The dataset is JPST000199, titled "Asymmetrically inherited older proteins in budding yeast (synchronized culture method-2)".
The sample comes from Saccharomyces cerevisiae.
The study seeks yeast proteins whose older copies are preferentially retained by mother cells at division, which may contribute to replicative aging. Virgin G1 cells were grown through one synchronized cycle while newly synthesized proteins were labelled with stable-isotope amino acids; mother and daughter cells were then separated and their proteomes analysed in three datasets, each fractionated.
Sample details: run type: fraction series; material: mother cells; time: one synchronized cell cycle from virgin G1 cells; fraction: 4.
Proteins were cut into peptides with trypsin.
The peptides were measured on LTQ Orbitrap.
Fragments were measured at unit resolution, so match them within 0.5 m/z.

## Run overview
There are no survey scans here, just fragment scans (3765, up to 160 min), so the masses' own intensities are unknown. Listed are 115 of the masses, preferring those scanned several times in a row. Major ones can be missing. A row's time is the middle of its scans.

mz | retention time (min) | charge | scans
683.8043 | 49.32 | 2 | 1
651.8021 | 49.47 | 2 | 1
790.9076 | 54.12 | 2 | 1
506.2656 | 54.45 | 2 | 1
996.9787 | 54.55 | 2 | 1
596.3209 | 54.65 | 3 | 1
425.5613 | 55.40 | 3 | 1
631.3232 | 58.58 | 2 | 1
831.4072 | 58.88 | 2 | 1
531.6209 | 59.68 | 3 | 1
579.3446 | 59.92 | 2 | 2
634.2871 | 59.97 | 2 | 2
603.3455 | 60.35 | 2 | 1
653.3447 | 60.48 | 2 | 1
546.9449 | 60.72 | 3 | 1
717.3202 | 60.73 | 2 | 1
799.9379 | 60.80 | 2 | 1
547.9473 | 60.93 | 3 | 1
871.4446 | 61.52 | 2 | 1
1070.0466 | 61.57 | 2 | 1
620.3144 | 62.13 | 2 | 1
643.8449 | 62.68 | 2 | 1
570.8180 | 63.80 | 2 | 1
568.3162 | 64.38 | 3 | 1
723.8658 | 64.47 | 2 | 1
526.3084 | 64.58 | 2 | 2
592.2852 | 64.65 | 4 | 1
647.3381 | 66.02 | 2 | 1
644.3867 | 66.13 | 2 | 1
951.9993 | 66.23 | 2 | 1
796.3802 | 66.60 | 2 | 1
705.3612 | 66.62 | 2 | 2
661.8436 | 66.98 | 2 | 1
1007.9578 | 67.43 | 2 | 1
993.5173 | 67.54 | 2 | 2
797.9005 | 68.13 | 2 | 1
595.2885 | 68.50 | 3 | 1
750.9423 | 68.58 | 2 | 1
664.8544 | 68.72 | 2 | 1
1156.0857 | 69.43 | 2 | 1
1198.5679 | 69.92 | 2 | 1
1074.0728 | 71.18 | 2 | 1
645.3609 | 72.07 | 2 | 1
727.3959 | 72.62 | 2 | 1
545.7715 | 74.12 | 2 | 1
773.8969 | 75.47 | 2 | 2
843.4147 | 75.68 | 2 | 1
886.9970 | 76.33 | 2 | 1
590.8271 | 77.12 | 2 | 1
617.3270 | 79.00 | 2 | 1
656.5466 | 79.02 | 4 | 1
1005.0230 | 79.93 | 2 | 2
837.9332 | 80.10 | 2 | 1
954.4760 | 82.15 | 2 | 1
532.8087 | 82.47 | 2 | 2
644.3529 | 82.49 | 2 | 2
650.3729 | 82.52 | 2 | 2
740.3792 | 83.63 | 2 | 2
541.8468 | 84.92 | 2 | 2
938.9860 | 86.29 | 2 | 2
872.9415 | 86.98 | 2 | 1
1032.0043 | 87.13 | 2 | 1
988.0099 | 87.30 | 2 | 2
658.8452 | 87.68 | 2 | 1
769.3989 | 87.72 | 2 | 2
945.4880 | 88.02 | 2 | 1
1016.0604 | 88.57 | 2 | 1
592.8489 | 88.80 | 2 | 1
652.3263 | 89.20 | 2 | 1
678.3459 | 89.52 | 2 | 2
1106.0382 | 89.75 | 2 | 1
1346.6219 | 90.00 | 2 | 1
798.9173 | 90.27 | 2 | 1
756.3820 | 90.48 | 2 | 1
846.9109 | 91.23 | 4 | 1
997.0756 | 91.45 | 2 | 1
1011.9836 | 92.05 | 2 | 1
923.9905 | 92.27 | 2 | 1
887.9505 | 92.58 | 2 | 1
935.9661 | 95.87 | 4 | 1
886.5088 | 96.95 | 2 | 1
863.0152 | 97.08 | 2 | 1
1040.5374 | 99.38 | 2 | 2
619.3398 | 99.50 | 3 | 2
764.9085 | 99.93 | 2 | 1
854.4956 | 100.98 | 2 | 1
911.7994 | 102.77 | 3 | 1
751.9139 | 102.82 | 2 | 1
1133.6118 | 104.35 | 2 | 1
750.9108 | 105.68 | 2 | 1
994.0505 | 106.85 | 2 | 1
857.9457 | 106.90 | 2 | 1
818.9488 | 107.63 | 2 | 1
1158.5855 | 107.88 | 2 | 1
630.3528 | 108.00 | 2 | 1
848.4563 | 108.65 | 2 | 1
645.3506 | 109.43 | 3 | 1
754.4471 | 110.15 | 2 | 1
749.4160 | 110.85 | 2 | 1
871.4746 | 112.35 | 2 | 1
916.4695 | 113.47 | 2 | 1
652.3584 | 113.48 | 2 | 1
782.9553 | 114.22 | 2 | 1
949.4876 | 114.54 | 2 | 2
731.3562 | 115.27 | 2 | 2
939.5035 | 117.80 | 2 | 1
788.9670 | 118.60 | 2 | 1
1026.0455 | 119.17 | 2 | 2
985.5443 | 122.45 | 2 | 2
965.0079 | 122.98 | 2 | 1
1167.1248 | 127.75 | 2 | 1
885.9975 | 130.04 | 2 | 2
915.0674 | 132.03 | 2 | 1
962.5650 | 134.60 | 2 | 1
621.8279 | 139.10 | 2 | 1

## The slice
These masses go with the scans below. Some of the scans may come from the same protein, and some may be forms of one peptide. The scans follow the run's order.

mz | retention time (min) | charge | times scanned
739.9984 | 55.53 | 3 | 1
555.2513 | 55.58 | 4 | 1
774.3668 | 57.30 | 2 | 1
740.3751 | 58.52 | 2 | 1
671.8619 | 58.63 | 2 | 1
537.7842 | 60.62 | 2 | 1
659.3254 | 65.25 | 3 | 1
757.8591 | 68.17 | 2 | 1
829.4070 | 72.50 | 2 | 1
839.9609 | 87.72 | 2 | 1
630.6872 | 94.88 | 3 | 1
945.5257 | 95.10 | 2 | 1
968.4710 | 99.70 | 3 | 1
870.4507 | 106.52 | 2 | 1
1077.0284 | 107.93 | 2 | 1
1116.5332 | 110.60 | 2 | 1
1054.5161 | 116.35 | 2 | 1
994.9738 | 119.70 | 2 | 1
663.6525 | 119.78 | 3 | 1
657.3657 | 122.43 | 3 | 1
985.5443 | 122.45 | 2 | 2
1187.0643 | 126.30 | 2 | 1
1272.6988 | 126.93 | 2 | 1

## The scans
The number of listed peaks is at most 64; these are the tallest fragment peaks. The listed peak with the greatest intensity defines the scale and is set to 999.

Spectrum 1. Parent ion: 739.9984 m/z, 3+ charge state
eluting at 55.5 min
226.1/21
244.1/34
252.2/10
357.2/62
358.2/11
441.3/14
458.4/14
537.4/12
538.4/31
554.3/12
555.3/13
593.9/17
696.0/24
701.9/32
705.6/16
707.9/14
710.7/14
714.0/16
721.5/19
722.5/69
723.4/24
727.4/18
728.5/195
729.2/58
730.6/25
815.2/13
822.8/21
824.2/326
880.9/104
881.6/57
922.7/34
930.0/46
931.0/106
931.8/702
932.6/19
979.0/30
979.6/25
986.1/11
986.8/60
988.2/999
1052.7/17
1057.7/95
ID: NEITNPESEEPC(+57.02)HLHYDK(+6.02)
Probability: 0.90
From: S-methyl-5'-thioadenosine phosphorylase (MEU1, Q07938)
Fragment ions: 226.1 -> b2-H2O; 244.1 -> b2; 357.2 -> b3; 358.2 -> b3 13C; 538.4 -> y8²⁺; 824.2 -> y13²⁺; 880.9 -> y14²⁺; 931.8 -> y15²⁺; 979.0 -> y16-H2O²⁺; 988.2 -> y16²⁺; 1057.7 -> y8-H2O

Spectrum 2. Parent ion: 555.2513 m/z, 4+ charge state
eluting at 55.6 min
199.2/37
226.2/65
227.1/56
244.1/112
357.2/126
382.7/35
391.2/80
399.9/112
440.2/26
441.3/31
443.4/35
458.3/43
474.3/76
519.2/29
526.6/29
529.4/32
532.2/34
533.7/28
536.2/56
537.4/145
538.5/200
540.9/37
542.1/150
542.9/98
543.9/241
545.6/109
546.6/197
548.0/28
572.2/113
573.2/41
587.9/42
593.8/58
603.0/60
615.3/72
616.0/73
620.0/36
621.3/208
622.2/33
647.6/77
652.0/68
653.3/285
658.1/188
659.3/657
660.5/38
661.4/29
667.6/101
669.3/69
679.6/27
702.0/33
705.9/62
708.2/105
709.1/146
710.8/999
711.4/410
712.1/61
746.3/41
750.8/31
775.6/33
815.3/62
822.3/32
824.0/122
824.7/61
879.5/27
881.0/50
Same neutral mass as scan 1, at another charge and at about the same time. Shared peaks include that scan's b2, b3, y8²⁺, y13²⁺ and y14²⁺.
ID: NEITNPESEEPC(+57.02)HLHYDK(+6.02)
Probability: 0.99
From: S-methyl-5'-thioadenosine phosphorylase (MEU1, Q07938)
Fragment ions: 244.1 -> b2; 357.2 -> b3; 399.9 -> b7²⁺; 440.2 -> b4-H2O; 458.3 -> b4; 538.5 -> y8²⁺; 572.2 -> b5 or b10²⁺; 603.0 -> y9²⁺; 659.3 -> y16³⁺; 667.6 -> y10²⁺; 669.3 -> b6; 710.8 -> y11²⁺; 824.0 -> y13²⁺; 881.0 -> y14²⁺

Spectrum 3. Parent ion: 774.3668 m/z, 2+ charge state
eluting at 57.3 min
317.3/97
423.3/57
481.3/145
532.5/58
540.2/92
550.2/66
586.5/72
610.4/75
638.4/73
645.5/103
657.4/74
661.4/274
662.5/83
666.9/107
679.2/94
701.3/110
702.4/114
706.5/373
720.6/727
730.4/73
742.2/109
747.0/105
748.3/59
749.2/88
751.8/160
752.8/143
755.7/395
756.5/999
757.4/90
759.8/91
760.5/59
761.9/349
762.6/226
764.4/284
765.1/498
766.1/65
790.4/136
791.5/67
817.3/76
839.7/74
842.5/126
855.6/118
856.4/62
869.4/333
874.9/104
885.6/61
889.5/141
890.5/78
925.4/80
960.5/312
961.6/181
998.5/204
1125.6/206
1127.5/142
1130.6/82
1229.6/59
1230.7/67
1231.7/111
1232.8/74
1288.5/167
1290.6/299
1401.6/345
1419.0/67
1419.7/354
ID: KEYEEYGPEYIK
Probability: 0.99
From: Actin-related protein 5 (ARP5, P53946)
Fragment ions: 423.3 -> y3; 532.5 -> b4-H2O; 550.2 -> b4; 661.4 -> b5-H2O; 662.5 -> b5-H2O 13C; 679.2 -> b5; 701.3 -> b11²⁺ or y11-H2O²⁺; 706.5 -> y6; 765.1 -> prec-H2O²⁺; 842.5 -> b6; 869.4 -> y7; 998.5 -> y8; 1125.6 -> b9; 1127.5 -> y9; 1288.5 -> b10; 1290.6 -> y10; 1401.6 -> b11; 1419.7 -> y11

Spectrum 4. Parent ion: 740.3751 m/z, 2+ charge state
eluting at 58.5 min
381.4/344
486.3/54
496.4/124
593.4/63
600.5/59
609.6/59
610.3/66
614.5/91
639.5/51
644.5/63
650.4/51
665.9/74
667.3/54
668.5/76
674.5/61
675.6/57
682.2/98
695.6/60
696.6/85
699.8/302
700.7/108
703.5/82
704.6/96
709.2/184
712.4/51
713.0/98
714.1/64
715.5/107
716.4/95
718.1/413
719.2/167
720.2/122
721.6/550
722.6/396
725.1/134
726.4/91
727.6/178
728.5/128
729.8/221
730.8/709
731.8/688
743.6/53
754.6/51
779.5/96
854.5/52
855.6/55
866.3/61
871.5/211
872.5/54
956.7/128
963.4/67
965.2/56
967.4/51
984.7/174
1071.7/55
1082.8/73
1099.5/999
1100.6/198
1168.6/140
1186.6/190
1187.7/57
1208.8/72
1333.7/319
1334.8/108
ID: RDITQEQIDSFK
Probability: 0.99
From: Mevalonate kinase (ERG12, P07277)
Fragment ions: 381.4 -> y3; 486.3 -> b4; 496.4 -> y4; 609.6 -> y5; 614.5 -> b5; 715.5 -> a6; 726.4 -> b6-NH3; 743.6 -> b6; 854.5 -> b7-NH3; 871.5 -> b7; 872.5 -> b7 13C; 967.4 -> b8-NH3; 984.7 -> b8; 1082.8 -> b9-NH3; 1099.5 -> b9; 1100.6 -> b9 13C; 1168.6 -> b10-H2O; 1186.6 -> b10; 1187.7 -> b10 13C; 1208.8 -> y10; 1333.7 -> b11; 1334.8 -> b11 13C

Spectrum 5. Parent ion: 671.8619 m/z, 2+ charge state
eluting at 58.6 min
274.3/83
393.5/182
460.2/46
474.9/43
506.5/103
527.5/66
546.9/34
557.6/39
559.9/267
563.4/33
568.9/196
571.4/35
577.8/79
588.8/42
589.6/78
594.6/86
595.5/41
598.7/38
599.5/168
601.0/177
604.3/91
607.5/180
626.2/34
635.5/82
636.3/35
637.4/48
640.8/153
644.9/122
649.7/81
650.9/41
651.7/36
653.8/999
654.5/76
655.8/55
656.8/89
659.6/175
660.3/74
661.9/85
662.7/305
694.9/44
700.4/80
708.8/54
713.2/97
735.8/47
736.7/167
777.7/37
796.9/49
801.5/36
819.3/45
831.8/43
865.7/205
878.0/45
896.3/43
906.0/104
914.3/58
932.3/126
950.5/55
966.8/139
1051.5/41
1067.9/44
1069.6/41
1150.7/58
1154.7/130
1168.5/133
ID: TSSTTEETILVR(+6.02)
Probability: 0.99
From: Ribosomal lysine N-methyltransferase 1 (RKM1, Q08961)
Fragment ions: 393.5 -> y3; 506.5 -> y4; 607.5 -> b6 or y5; 662.7 -> prec-H2O²⁺; 736.7 -> y6; 865.7 -> y7; 950.5 -> b9; 966.8 -> y8; 1067.9 -> y9; 1154.7 -> y10

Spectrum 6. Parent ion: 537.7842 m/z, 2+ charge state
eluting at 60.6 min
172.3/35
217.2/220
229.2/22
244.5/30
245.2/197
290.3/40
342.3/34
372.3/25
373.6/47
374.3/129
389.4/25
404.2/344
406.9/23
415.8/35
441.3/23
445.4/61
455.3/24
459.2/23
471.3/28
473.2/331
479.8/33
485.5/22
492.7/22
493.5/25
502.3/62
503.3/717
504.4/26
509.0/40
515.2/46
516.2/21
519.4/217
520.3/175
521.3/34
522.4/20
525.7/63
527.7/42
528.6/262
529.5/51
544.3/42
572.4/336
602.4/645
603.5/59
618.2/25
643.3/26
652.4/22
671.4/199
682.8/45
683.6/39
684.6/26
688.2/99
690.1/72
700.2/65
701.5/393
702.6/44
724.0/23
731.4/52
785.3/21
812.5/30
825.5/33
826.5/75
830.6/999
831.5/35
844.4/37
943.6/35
ID: MIEVVVNDR
Probability: 0.99
From: Ubiquitin-like modifier HUB1 (HUB1, Q6Q546)
Fragment ions: 217.2 -> a2; 245.2 -> b2; 290.3 -> y2; 374.3 -> b3; 404.2 -> y3; 415.8 -> y7²⁺; 445.4 -> a4; 455.3 -> b4-H2O; 503.3 -> y4; 504.4 -> y4 13C; 528.6 -> prec-H2O²⁺; 572.4 -> b5; 602.4 -> y5; 603.5 -> y5 13C; 671.4 -> b6; 701.5 -> y6; 702.6 -> y6 13C; 812.5 -> y7-H2O; 830.6 -> y7; 831.5 -> y7 13C; 943.6 -> y8

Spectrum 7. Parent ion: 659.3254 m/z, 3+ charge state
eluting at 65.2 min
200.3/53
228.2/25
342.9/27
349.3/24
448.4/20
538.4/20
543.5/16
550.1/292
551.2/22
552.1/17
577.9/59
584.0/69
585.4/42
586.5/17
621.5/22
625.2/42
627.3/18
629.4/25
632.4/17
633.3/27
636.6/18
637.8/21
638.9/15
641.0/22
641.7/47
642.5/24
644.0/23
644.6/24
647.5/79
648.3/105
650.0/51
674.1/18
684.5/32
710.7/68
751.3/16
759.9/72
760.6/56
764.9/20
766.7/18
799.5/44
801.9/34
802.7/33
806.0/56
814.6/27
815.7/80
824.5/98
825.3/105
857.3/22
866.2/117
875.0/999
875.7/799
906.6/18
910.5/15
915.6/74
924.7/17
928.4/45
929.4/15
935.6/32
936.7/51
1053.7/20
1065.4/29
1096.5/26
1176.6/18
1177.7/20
ID: NITEVDKTFEDVHVSDK
Probability: 0.99
From: Succinate dehydrogenase [ubiquinone] flavoprotein subunit 2, mitochondrial (YJL045W, P47052)
Fragment ions: 200.3 -> a2; 228.2 -> b2; 342.9 -> y6²⁺; 349.3 -> y3; 538.4 -> y9²⁺; 550.1 -> y14³⁺; 585.4 -> y5; 586.5 -> y5 13C; 684.5 -> y6; 710.7 -> y12²⁺; 759.9 -> y13²⁺; 764.9 -> b13²⁺; 799.5 -> y7; 814.6 -> b14²⁺; 815.7 -> y14-H2O²⁺; 824.5 -> y14²⁺; 866.2 -> y15-H2O²⁺; 875.0 -> y15²⁺; 915.6 -> b16²⁺; 928.4 -> y8; 929.4 -> y8 13C; 1176.6 -> y10; 1177.7 -> b10

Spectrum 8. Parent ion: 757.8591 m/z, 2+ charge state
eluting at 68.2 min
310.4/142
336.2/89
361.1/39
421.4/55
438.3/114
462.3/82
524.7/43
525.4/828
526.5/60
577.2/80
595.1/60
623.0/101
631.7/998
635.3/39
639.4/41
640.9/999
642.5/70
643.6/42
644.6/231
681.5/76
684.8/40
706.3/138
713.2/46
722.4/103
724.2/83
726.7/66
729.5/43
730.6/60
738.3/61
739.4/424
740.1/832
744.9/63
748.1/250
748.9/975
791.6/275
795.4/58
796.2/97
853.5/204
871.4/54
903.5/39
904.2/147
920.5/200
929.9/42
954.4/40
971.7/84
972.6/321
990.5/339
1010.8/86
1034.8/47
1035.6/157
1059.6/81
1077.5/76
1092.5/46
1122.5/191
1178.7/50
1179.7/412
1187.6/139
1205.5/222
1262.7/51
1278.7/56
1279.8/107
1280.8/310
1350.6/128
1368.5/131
ID: AYTGSDEFLSQYK(+6.02)
Probability: 0.99
From: U3 small nucleolar RNA-associated protein 8 (UTP8, P53276)
Fragment ions: 336.2 -> b3; 462.3 -> b5-H2O; 577.2 -> b6-H2O; 640.9 -> y11²⁺; 644.6 -> y5; 706.3 -> b7-H2O; 722.4 -> y12²⁺; 724.2 -> b7; 748.9 -> prec-H2O²⁺; 791.6 -> y6; 853.5 -> b8-H2O; 871.4 -> b8; 903.5 -> y7-NH3; 920.5 -> y7; 1035.6 -> y8; 1122.5 -> y9; 1179.7 -> y10; 1262.7 -> y11-H2O; 1280.8 -> y11

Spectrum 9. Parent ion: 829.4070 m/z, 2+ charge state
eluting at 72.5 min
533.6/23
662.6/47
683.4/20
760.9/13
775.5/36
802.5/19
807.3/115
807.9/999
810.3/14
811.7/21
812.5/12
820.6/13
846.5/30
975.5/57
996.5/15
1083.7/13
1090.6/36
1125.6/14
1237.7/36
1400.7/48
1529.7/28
ID: KEYFDEAIETAVSR
Probability: 0.99
From: Isoleucine--tRNA ligase, cytoplasmic (ILS1, P09436)
Fragment ions: 533.6 -> y5; 662.6 -> y6; 683.4 -> b5; 775.5 -> y7; 846.5 -> y8; 975.5 -> y9; 1090.6 -> y10; 1125.6 -> b9; 1237.7 -> y11; 1400.7 -> y12; 1529.7 -> y13

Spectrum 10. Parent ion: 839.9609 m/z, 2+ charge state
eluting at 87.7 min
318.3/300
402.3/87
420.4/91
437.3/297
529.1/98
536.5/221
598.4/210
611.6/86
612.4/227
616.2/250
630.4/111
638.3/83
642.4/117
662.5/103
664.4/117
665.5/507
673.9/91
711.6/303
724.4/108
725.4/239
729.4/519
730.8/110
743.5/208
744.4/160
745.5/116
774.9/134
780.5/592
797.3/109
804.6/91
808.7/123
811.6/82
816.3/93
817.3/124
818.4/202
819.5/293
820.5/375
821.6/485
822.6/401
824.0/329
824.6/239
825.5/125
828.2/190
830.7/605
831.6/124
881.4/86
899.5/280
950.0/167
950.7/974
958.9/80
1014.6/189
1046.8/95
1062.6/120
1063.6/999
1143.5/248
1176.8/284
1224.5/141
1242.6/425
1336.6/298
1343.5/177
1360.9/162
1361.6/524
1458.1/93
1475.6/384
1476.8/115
ID: VTAAC(+57.02)IIIGDEVLNGK(+6.02)
Probability: 0.99
From: Uncharacterized protein YMR178W (YMR178W, Q03219)
Fragment ions: 437.3 -> y4; 536.5 -> y5; 598.4 -> b6-H2O; 616.2 -> b6; 665.5 -> y6; 729.4 -> b7; 780.5 -> y7; 830.7 -> prec-H2O²⁺; 881.4 -> b9-H2O; 899.5 -> b9; 950.7 -> y9; 1014.6 -> b10; 1063.6 -> y10; 1143.5 -> b11; 1176.8 -> y11; 1242.6 -> b12; 1336.6 -> y12

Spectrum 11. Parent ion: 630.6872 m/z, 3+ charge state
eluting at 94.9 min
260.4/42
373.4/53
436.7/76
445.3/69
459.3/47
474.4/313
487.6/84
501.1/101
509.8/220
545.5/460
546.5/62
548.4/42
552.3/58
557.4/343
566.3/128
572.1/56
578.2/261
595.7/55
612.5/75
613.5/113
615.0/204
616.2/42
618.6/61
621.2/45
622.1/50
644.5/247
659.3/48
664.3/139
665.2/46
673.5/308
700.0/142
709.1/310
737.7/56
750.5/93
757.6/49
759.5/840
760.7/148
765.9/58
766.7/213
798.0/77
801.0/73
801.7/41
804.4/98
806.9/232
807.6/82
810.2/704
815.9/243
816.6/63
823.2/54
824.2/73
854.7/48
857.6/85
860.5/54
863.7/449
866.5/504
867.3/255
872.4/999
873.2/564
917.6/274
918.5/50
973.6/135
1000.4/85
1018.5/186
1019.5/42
ID: SALSDSDKITLDVATLIK
Probability: 0.99
From: V-type proton ATPase catalytic subunit A (VMA1, P17255)
Fragment ions: 260.4 -> y2; 373.4 -> y3; 459.3 -> b9²⁺; 474.4 -> y4; 487.6 -> y9²⁺; 509.8 -> b10²⁺; 545.5 -> y5; 546.5 -> y5 13C; 557.4 -> b11-H2O²⁺; 566.3 -> b11²⁺; 578.2 -> y16³⁺; 615.0 -> b12-H2O²⁺; 644.5 -> y6; 664.3 -> b13-H2O²⁺; 673.5 -> b13²⁺; 700.0 -> b14-H2O²⁺ or y13-H2O²⁺; 709.1 -> y13²⁺ or b14²⁺; 750.5 -> b15-H2O²⁺; 759.5 -> y7; 760.7 -> y7 13C; 766.7 -> y14²⁺; 801.0 -> y15-H2O²⁺; 804.4 -> b8; 806.9 -> b16-H2O²⁺; 810.2 -> y15²⁺; 815.9 -> b16²⁺; 857.6 -> y16-H2O²⁺; 863.7 -> b17-H2O²⁺; 866.5 -> y16²⁺; 872.4 -> b17²⁺ or y8; 917.6 -> b9; 918.5 -> b9 13C; 973.6 -> y9; 1018.5 -> b10; 1019.5 -> b10 13C

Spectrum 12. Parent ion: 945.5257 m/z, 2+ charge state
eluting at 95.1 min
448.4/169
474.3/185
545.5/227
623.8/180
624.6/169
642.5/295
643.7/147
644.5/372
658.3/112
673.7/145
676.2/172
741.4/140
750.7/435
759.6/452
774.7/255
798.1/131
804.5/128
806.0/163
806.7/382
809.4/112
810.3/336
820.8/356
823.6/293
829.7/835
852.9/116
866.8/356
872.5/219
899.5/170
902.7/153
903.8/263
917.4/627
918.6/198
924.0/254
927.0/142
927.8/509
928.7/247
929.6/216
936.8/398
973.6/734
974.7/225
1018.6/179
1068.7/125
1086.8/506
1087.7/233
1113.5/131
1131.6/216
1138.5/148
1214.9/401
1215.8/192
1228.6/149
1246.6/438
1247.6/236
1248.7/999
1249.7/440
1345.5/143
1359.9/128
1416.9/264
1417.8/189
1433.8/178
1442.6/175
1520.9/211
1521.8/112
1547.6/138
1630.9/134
The same neutral mass as scan 11, in a different charge state and at about the same time. The peaks in common include scan 11's b9, b10, y5, y6, y7, y9, y15²⁺ and y16²⁺.
ID: SALSDSDKITLDVATLIK
Probability: 0.99
From: V-type proton ATPase catalytic subunit A (VMA1, P17255)
Fragment ions: 474.3 -> b5 or y4; 545.5 -> y5; 644.5 -> y6; 658.3 -> b7-H2O; 676.2 -> b7; 759.6 -> y7; 804.5 -> b8; 810.3 -> y15²⁺; 866.8 -> y16²⁺; 872.5 -> y8; 899.5 -> b9-H2O; 917.4 -> b9; 918.6 -> b9 13C; 936.8 -> prec-H2O²⁺; 973.6 -> y9; 974.7 -> y9 13C; 1018.6 -> b10; 1068.7 -> y10-H2O; 1086.8 -> y10; 1087.7 -> y10 13C; 1131.6 -> b11; 1214.9 -> y11; 1215.8 -> y11 13C; 1228.6 -> b12-H2O; 1246.6 -> b12; 1247.6 -> b12 13C; 1416.9 -> y13; 1417.8 -> y13 13C; 1630.9 -> b16

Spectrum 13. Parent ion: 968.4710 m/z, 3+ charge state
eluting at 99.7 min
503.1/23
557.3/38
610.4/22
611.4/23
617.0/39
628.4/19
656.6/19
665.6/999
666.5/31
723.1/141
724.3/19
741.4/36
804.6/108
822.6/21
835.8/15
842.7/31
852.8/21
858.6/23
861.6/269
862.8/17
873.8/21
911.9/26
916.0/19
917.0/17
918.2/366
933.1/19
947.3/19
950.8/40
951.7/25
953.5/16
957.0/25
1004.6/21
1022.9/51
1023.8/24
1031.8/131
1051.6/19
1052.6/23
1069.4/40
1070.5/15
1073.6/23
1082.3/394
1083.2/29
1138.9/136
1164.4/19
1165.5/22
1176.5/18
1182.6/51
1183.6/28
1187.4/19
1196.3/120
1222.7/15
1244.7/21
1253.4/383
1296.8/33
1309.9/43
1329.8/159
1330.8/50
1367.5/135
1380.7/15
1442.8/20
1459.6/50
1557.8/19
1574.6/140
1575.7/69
ID: GIDINDITQVINYDPPMSSQQYVHR
Probability: 0.99
From: ATP-dependent RNA helicase DBP6 (DBP6, P53734)
Fragment ions: 617.0 -> y10²⁺; 665.6 -> y11²⁺; 723.1 -> y12²⁺ or b7-H2O; 741.4 -> b7; 804.6 -> y13²⁺; 861.6 -> y14²⁺; 911.9 -> y23³⁺; 918.2 -> y15²⁺; 1031.8 -> y17²⁺; 1069.4 -> b10; 1070.5 -> b10 13C; 1082.3 -> y18²⁺; 1138.9 -> y19²⁺; 1182.6 -> b11; 1183.6 -> b11 13C; 1196.3 -> y20²⁺; 1253.4 -> y21²⁺; 1309.9 -> y22²⁺; 1329.8 -> y11; 1330.8 -> y11 13C; 1367.5 -> y23²⁺; 1459.6 -> b13; 1574.6 -> b14; 1575.7 -> b14 13C

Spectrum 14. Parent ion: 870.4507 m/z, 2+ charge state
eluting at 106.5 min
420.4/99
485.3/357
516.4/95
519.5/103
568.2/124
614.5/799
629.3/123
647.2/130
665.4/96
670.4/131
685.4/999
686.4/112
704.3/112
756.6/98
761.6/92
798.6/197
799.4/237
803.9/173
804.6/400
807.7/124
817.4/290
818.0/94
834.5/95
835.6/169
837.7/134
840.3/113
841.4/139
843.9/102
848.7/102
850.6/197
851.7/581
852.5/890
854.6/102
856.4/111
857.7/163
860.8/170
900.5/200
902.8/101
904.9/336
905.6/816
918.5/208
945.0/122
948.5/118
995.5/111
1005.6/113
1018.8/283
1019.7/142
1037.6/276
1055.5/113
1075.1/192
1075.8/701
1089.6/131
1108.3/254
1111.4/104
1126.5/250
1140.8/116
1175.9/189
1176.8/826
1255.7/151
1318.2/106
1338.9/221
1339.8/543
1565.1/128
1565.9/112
ID: EASIYTGITLAEYFR(+6.02)
Probability: 0.90
From: V-type proton ATPase catalytic subunit A (VMA1, P17255)
Fragment ions: 665.4 -> b6; 804.6 -> y6; 835.6 -> b8; 905.6 -> y7; 1018.8 -> y8; 1019.7 -> y8 13C; 1075.8 -> y9; 1176.8 -> y10; 1339.8 -> y11

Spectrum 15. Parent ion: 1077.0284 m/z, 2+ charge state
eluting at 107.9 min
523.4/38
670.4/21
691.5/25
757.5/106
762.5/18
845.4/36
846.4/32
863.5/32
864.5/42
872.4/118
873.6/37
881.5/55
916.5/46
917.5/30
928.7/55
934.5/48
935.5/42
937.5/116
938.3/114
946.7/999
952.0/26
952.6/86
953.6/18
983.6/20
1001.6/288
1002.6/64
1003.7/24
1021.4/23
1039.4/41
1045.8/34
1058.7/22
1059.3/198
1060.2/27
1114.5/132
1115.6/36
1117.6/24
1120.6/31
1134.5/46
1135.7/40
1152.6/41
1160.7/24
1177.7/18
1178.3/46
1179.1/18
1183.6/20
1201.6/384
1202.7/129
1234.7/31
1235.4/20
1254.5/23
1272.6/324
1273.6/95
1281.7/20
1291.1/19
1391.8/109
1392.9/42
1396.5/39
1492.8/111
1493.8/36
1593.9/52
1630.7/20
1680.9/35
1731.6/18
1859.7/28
ID: FNPNSTTLASIEDSFTQFK(+6.02)
Probability: 0.50
From: Protein TMA108 (TMA108, P40462), if the peptide is right
Fragment ions: 762.5 -> b7; 928.7 -> b9-H2O; 937.5 -> y17-H2O²⁺; 946.7 -> y17²⁺ or b9; 1120.6 -> y9; 1391.8 -> y12; 1392.9 -> y12 13C; 1492.8 -> y13; 1493.8 -> y13 13C; 1593.9 -> y14; 1680.9 -> y15

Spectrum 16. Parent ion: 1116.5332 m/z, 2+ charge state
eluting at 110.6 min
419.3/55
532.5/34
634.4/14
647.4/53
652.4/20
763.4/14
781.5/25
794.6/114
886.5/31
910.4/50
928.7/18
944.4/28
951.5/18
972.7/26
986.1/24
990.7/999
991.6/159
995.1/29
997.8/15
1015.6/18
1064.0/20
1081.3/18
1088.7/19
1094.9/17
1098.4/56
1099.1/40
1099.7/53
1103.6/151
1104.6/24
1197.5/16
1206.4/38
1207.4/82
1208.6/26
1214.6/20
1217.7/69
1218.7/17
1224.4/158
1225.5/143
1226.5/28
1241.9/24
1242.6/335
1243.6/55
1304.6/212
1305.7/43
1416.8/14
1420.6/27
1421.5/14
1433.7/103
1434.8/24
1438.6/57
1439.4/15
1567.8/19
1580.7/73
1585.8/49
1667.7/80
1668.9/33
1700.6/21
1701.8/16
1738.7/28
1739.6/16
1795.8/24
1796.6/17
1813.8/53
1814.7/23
ID: GWSYASFESNIPVFDISQGK
Probability: 0.99
From: S-adenosylmethionine decarboxylase proenzyme (SPE2, P21182)
Fragment ions: 419.3 -> y4; 532.5 -> y5; 647.4 -> y6; 652.4 -> b6; 794.6 -> y7; 910.4 -> b8-H2O; 986.1 -> y18-H2O²⁺; 990.7 -> y9; 991.6 -> y9 13C; 995.1 -> y18²⁺; 1103.6 -> y10; 1104.6 -> y10 13C; 1217.7 -> y11; 1218.7 -> y11 13C; 1224.4 -> b11-H2O; 1242.6 -> b11; 1243.6 -> b11 13C; 1304.6 -> y12; 1305.7 -> y12 13C; 1420.6 -> b13-H2O; 1433.7 -> y13; 1434.8 -> y13 13C; 1438.6 -> b13; 1439.4 -> b13 13C; 1580.7 -> y14; 1585.8 -> b14; 1667.7 -> y15; 1668.9 -> y15 13C; 1700.6 -> b15; 1738.7 -> y16; 1739.6 -> y16 13C; 1795.8 -> b16-H2O; 1813.8 -> b16; 1814.7 -> b16 13C

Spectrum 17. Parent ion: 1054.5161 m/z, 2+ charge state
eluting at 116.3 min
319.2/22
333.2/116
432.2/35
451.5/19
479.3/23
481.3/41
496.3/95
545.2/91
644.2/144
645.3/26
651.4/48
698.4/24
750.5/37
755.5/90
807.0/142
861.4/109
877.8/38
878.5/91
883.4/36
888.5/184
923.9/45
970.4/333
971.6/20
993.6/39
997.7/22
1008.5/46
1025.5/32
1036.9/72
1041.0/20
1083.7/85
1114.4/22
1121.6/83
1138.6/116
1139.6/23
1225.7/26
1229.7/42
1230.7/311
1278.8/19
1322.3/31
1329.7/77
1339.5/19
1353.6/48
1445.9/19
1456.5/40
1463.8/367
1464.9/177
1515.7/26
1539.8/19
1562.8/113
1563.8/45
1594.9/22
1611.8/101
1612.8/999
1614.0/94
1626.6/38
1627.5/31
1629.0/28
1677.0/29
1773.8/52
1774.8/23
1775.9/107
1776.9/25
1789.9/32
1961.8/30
ID: NFAYPWVFISQGELDGMK(+6.02)
Probability: 0.99
From: Mannosyltransferase KTR6 (KTR6, P54070)
Fragment ions: 333.2 -> b3; 479.3 -> b4-NH3; 496.3 -> b4; 698.4 -> y6; 755.5 -> y7; 807.0 -> y14²⁺; 861.4 -> b7-NH3; 878.5 -> b7; 883.4 -> y8; 888.5 -> y15²⁺; 923.9 -> y16²⁺; 970.4 -> y9; 971.6 -> y9 13C; 1008.5 -> b8-NH3; 1025.5 -> b8; 1083.7 -> y10; 1121.6 -> b9-NH3; 1138.6 -> b9; 1139.6 -> b9 13C; 1225.7 -> b10; 1230.7 -> y11; 1329.7 -> y12; 1353.6 -> b11; 1515.7 -> y13; 1539.8 -> b13; 1594.9 -> y14-H2O; 1612.8 -> y14; 1614.0 -> y14 13C; 1775.9 -> y15; 1776.9 -> y15 13C

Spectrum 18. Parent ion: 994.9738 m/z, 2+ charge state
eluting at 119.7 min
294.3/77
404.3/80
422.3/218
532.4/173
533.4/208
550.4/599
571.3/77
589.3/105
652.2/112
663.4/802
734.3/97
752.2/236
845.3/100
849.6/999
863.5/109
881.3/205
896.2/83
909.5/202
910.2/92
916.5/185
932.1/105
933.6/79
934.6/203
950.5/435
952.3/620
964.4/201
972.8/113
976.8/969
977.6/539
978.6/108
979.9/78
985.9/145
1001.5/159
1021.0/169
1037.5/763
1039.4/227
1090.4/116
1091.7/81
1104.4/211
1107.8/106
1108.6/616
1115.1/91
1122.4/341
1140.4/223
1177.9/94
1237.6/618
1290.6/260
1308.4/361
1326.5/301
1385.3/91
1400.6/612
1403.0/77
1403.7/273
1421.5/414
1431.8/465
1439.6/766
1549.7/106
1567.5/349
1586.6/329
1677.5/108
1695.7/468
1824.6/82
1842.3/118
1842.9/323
ID: STDVWYEASTWIQQFK
Probability: 0.99
From: Actin-related protein 7 (ARP7, Q12406)
Fragment ions: 294.3 -> y2; 404.3 -> y3-H2O; 422.3 -> y3; 532.4 -> y4-H2O; 550.4 -> y4; 571.3 -> b5-H2O; 589.3 -> b5; 663.4 -> y5; 734.3 -> b6-H2O; 752.2 -> b6; 849.6 -> y6; 863.5 -> b7-H2O; 881.3 -> b7; 933.6 -> y7-NH3; 950.5 -> y7; 952.3 -> b8; 985.9 -> prec-H2O²⁺; 1037.5 -> y8; 1039.4 -> b9; 1108.6 -> y9; 1122.4 -> b10-H2O; 1140.4 -> b10; 1237.6 -> y10; 1326.5 -> b11; 1400.6 -> y11; 1421.5 -> b12-H2O; 1439.6 -> b12; 1549.7 -> b13-H2O; 1567.5 -> b13; 1586.6 -> y12; 1695.7 -> b14; 1842.9 -> b15

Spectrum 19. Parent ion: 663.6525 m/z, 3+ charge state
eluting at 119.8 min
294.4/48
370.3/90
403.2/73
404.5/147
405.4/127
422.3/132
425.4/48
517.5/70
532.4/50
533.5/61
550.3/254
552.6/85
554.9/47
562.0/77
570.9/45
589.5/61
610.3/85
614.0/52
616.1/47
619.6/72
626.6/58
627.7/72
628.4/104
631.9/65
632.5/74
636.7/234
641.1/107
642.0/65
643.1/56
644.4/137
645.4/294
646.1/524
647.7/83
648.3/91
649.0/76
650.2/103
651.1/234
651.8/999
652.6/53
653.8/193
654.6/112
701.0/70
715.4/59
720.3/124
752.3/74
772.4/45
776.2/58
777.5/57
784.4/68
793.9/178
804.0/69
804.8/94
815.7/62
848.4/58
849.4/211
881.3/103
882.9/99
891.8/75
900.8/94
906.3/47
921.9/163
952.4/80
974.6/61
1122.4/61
The same neutral mass as scan 18, in a different charge state and at about the same time. Shared peaks include scan 18's b6, b7, b8, y2, y3, y4 and y6.
ID: STDVWYEASTWIQQFK
Probability: 0.99
From: Actin-related protein 7 (ARP7, Q12406)
Fragment ions: 294.4 -> y2; 403.2 -> b4; 422.3 -> y3; 425.4 -> y6²⁺; 550.3 -> y4; 554.9 -> y9²⁺; 570.9 -> b10²⁺; 610.3 -> y10-H2O²⁺; 619.6 -> y10²⁺; 645.4 -> y5-H2O; 701.0 -> y11²⁺; 720.3 -> b12²⁺; 752.3 -> b6; 784.4 -> b13²⁺; 793.9 -> y12²⁺; 848.4 -> b14²⁺; 849.4 -> y6; 881.3 -> b7; 900.8 -> y14²⁺; 921.9 -> b15²⁺; 952.4 -> b8

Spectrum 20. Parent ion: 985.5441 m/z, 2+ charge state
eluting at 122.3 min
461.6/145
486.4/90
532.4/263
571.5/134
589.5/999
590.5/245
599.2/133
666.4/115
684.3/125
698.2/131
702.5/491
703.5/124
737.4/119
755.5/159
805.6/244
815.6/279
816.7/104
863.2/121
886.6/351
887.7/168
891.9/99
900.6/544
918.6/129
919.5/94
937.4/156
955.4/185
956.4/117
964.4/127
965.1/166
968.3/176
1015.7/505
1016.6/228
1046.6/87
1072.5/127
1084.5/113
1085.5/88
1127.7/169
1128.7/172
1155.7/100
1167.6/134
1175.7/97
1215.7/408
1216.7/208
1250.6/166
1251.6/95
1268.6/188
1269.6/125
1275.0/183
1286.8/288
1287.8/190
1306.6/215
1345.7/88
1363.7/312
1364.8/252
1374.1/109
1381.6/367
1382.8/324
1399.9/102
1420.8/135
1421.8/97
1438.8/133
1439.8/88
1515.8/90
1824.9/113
ID: TSGPIDLASLEALLGATGGVK
Probability: 0.99
From: Protein phosphatase 2C homolog 2 (PTC2, P39966)
Fragment ions: 532.4 -> y6; 571.5 -> b6 or y7-H2O; 589.5 -> y7; 590.5 -> y7 13C; 666.4 -> b7-H2O; 684.3 -> b7; 702.5 -> y8; 703.5 -> y8 13C; 737.4 -> b8-H2O; 755.5 -> b8; 815.6 -> y9; 816.7 -> y9 13C; 863.2 -> y18²⁺; 886.6 -> y10; 887.7 -> y10 13C; 891.9 -> y19²⁺; 937.4 -> b10-H2O; 955.4 -> b10; 956.4 -> b10 13C; 1015.7 -> y11; 1016.6 -> y11 13C; 1084.5 -> b11; 1085.5 -> b11 13C; 1128.7 -> y12; 1155.7 -> b12; 1215.7 -> y13; 1216.7 -> y13 13C; 1250.6 -> b13-H2O; 1251.6 -> b13-H2O 13C; 1268.6 -> b13; 1269.6 -> b13 13C; 1286.8 -> y14; 1287.8 -> y14 13C; 1363.7 -> b14-H2O; 1364.8 -> b14-H2O 13C; 1381.6 -> b14; 1399.9 -> y15; 1420.8 -> b15-H2O; 1421.8 -> b15-H2O 13C; 1438.8 -> b15; 1439.8 -> b15 13C

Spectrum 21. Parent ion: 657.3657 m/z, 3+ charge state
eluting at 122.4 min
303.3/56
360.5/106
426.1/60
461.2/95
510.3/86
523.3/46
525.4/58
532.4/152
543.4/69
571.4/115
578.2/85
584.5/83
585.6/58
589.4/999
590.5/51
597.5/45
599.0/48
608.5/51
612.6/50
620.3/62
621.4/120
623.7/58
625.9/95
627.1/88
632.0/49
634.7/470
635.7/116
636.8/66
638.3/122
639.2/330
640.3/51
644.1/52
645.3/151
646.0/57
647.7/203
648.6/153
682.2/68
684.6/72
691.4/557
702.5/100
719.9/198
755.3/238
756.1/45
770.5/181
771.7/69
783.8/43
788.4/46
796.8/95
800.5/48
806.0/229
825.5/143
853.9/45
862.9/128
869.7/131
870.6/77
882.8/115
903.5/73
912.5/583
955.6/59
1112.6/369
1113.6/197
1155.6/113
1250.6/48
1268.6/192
Same neutral mass as scan 20, at another charge and at about the same time. Shared peaks include that scan's b10, b12, b13, y6, y7 and y8.
ID: TSGPIDLASLEALLGATGGVK
Probability: 0.99
From: Protein phosphatase 2C homolog 2 (PTC2, P39966)
Fragment ions: 303.3 -> y3; 360.5 -> y4; 461.2 -> y5; 532.4 -> y6; 571.4 -> b6; 578.2 -> b12²⁺; 589.4 -> y7; 590.5 -> y7 13C; 608.5 -> y13²⁺; 625.9 -> b13-H2O²⁺; 634.7 -> b13²⁺; 644.1 -> y14²⁺; 691.4 -> b14²⁺; 702.5 -> y8; 719.9 -> b15²⁺; 755.3 -> b8 or b16²⁺; 825.5 -> b18-H2O²⁺ or b9-NH3; 862.9 -> b19²⁺ or y18²⁺; 903.5 -> b20-H2O²⁺; 912.5 -> b20²⁺; 955.6 -> b10; 1155.6 -> b12; 1268.6 -> b13

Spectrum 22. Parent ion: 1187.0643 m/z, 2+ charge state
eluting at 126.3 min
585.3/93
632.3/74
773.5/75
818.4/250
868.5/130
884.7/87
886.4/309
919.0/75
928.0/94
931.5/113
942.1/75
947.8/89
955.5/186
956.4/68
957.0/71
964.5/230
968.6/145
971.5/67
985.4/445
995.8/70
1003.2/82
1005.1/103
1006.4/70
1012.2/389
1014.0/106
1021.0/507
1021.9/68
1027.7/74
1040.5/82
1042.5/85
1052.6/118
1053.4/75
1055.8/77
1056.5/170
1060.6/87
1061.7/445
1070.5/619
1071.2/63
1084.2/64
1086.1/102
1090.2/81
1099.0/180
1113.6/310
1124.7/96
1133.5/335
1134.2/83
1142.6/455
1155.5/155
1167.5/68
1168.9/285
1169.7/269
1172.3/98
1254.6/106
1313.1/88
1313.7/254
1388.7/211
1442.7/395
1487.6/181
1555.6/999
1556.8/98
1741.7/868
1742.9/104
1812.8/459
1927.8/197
ID: MMANHSTIVQAEELWADIVGSA
Probability: 0.99
From: Anthranilate synthase component 1 (TRP2, P00899)
Fragment ions: 585.3 -> b5; 632.3 -> y7; 773.5 -> b7; 818.4 -> y8; 868.5 -> b8-H2O; 886.4 -> b8; 931.5 -> y9; 964.5 -> b17²⁺; 968.6 -> b9-NH3; 985.4 -> b9; 1021.0 -> b18²⁺ or y19²⁺; 1042.5 -> y10-H2O; 1056.5 -> y20²⁺; 1060.6 -> y10; 1070.5 -> b19²⁺; 1113.6 -> b10; 1142.6 -> b21²⁺; 1167.5 -> b11-NH3; 1313.7 -> b12; 1388.7 -> y13; 1442.7 -> b13; 1487.6 -> y14; 1555.6 -> b14; 1556.8 -> b14 13C; 1741.7 -> b15; 1742.9 -> b15 13C; 1812.8 -> b16; 1927.8 -> b17

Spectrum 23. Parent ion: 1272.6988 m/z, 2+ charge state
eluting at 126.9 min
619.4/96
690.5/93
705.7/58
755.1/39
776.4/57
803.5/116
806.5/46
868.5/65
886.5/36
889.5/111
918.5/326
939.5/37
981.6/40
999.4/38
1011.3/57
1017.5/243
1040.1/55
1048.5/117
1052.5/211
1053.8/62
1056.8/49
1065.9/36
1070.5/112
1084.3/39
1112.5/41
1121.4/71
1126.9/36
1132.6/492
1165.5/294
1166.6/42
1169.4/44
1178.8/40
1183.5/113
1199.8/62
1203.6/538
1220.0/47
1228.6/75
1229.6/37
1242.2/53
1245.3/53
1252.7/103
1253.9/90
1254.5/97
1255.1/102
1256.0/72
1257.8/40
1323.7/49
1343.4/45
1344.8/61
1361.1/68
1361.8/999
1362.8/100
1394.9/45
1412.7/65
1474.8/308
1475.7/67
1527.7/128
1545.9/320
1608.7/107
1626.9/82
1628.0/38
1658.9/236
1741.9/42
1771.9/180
ID: YLTAPNIILAISAADVDLANSSALK
Probability: 0.99
From: Dynamin-like GTPase MGM1, mitochondrial (MGM1, P32266)
Fragment ions: 619.4 -> y6; 690.5 -> y7; 803.5 -> y8; 868.5 -> b8-H2O; 886.5 -> b8; 918.5 -> y9; 981.6 -> b9-H2O; 1017.5 -> y10; 1048.5 -> y21²⁺; 1052.5 -> b10-H2O; 1070.5 -> b10; 1084.3 -> y22²⁺; 1132.6 -> y11; 1165.5 -> b11-H2O; 1183.5 -> b11; 1203.6 -> y12; 1252.7 -> b12-H2O; 1323.7 -> b13-H2O; 1361.8 -> y14; 1362.8 -> y14 13C; 1394.9 -> b14-H2O; 1412.7 -> b14; 1474.8 -> y15; 1475.7 -> y15 13C; 1527.7 -> b15 or y16-H2O; 1545.9 -> y16; 1608.7 -> b16-H2O; 1626.9 -> b16; 1628.0 -> b16 13C; 1658.9 -> y17; 1741.9 -> b17; 1771.9 -> y18

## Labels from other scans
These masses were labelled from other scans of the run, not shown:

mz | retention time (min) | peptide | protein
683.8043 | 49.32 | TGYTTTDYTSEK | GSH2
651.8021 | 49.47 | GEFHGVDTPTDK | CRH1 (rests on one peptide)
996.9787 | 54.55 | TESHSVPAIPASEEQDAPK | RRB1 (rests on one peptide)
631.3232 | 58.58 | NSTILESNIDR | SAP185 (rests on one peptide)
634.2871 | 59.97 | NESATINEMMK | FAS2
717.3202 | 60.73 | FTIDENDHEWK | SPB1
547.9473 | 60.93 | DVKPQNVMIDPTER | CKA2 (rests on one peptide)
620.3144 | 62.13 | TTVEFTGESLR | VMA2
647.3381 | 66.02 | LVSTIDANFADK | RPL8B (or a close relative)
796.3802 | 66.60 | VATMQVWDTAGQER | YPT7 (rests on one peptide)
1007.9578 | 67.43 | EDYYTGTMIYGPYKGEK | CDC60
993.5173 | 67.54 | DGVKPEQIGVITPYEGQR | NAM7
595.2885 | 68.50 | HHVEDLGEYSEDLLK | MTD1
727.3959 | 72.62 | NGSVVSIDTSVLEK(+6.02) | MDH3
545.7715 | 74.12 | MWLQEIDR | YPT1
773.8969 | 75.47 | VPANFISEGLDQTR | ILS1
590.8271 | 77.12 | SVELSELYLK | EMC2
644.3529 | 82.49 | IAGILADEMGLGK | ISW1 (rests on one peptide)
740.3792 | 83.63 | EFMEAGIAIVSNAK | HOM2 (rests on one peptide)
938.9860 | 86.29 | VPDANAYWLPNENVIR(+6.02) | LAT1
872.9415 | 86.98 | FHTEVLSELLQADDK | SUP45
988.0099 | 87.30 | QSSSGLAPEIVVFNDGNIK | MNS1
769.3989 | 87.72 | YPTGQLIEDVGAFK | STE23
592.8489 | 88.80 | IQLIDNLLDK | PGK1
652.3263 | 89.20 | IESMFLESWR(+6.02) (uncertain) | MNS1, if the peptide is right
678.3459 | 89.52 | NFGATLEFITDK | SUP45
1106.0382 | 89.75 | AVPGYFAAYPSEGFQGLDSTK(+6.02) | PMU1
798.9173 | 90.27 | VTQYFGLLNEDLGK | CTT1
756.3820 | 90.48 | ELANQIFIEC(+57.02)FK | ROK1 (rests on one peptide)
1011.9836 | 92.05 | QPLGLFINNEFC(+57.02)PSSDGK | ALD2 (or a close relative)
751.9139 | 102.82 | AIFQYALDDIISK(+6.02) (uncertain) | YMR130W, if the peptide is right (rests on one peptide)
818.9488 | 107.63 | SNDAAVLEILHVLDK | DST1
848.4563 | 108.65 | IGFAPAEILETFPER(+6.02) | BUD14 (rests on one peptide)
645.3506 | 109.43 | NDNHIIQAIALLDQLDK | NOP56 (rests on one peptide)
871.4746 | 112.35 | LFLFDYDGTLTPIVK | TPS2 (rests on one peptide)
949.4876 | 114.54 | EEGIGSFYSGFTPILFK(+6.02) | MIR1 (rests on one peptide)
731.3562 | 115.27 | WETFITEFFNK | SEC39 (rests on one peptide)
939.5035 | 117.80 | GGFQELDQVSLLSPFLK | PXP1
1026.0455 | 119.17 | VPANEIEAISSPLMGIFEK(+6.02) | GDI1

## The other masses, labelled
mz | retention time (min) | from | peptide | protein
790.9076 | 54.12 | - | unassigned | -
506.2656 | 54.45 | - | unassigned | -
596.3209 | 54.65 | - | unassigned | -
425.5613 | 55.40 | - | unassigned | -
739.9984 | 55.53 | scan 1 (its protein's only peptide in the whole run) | NEITNPESEEPC(+57.02)HLHYDK(+6.02) | MEU1 (rests on one peptide)
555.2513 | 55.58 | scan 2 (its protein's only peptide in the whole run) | NEITNPESEEPC(+57.02)HLHYDK(+6.02) | MEU1 (rests on one peptide)
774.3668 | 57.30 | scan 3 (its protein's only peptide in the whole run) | KEYEEYGPEYIK | ARP5 (rests on one peptide)
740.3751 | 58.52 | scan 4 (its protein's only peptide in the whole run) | RDITQEQIDSFK | ERG12 (rests on one peptide)
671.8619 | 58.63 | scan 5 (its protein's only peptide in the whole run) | TSSTTEETILVR(+6.02) | RKM1 (rests on one peptide)
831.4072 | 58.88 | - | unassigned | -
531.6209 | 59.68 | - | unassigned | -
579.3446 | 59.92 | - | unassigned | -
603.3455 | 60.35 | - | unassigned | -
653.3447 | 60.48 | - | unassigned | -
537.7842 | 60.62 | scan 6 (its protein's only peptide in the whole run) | MIEVVVNDR | HUB1 (rests on one peptide)
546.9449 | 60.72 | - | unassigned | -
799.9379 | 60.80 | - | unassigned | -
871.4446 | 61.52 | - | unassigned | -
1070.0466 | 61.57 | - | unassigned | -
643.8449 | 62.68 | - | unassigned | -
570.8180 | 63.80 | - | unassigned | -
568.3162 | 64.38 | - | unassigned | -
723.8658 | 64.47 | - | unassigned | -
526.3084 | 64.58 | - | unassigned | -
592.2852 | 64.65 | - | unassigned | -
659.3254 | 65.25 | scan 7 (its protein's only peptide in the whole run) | NITEVDKTFEDVHVSDK | YJL045W (rests on one peptide)
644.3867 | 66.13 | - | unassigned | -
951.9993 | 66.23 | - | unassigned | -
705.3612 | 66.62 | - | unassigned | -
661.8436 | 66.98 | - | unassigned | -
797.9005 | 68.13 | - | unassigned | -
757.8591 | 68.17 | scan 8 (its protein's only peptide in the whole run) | AYTGSDEFLSQYK(+6.02) | UTP8 (rests on one peptide)
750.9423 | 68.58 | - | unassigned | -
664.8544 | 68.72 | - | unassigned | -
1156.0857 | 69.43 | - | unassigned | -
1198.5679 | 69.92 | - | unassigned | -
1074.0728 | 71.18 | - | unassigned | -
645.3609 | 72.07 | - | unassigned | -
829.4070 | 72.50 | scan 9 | KEYFDEAIETAVSR | ILS1
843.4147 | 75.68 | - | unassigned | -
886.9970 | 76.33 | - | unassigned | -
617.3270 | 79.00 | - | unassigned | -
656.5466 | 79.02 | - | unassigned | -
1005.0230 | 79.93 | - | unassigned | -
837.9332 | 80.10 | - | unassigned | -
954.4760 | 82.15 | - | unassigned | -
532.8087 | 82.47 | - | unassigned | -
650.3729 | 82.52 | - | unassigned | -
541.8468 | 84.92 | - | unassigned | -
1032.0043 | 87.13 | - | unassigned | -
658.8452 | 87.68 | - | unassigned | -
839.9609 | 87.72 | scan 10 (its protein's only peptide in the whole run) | VTAAC(+57.02)IIIGDEVLNGK(+6.02) | YMR178W (rests on one peptide)
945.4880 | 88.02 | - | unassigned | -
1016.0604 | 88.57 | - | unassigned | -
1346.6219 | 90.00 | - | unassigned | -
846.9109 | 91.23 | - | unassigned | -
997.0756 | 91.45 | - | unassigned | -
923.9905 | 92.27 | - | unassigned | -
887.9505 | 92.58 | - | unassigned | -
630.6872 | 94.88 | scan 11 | SALSDSDKITLDVATLIK | VMA1
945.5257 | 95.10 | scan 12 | SALSDSDKITLDVATLIK | VMA1
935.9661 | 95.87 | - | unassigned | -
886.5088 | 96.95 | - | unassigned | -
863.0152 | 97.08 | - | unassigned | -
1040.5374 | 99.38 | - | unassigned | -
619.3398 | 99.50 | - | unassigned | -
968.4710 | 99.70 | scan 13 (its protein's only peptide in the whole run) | GIDINDITQVINYDPPMSSQQYVHR | DBP6 (rests on one peptide)
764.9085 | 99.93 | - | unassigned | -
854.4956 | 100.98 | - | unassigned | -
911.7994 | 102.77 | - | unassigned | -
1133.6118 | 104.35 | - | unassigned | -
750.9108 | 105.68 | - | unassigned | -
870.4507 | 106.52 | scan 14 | EASIYTGITLAEYFR(+6.02) | VMA1
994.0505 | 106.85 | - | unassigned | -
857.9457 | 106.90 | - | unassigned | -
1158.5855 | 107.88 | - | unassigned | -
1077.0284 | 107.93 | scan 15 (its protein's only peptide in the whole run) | FNPNSTTLASIEDSFTQFK(+6.02) (uncertain) | TMA108, if the peptide is right (rests on one peptide)
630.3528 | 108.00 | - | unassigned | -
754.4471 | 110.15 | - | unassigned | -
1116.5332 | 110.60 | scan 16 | GWSYASFESNIPVFDISQGK | SPE2
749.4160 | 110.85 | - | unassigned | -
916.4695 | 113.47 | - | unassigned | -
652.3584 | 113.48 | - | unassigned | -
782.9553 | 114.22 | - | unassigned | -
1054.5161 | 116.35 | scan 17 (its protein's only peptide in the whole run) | NFAYPWVFISQGELDGMK(+6.02) | KTR6 (rests on one peptide)
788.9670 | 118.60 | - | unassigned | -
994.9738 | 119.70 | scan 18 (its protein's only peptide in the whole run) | STDVWYEASTWIQQFK | ARP7 (rests on one peptide)
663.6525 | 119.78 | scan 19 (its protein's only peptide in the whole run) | STDVWYEASTWIQQFK | ARP7 (rests on one peptide)
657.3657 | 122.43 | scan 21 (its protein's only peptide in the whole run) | TSGPIDLASLEALLGATGGVK | PTC2 (rests on one peptide)
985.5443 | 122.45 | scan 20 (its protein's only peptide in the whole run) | TSGPIDLASLEALLGATGGVK | PTC2 (rests on one peptide)
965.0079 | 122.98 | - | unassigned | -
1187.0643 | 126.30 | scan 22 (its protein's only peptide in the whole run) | MMANHSTIVQAEELWADIVGSA | TRP2 (rests on one peptide)
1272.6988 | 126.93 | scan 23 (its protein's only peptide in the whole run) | YLTAPNIILAISAADVDLANSSALK | MGM1 (rests on one peptide)
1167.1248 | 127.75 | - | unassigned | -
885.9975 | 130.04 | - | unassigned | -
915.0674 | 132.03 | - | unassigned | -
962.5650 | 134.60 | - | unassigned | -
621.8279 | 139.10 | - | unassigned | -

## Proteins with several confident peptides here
- Scans 11, 12 and 14: 2 peptides of V-type proton ATPase catalytic subunit A (VMA1, P17255). These scans cover residues 785-799 and 960-977 of its 1071 residues.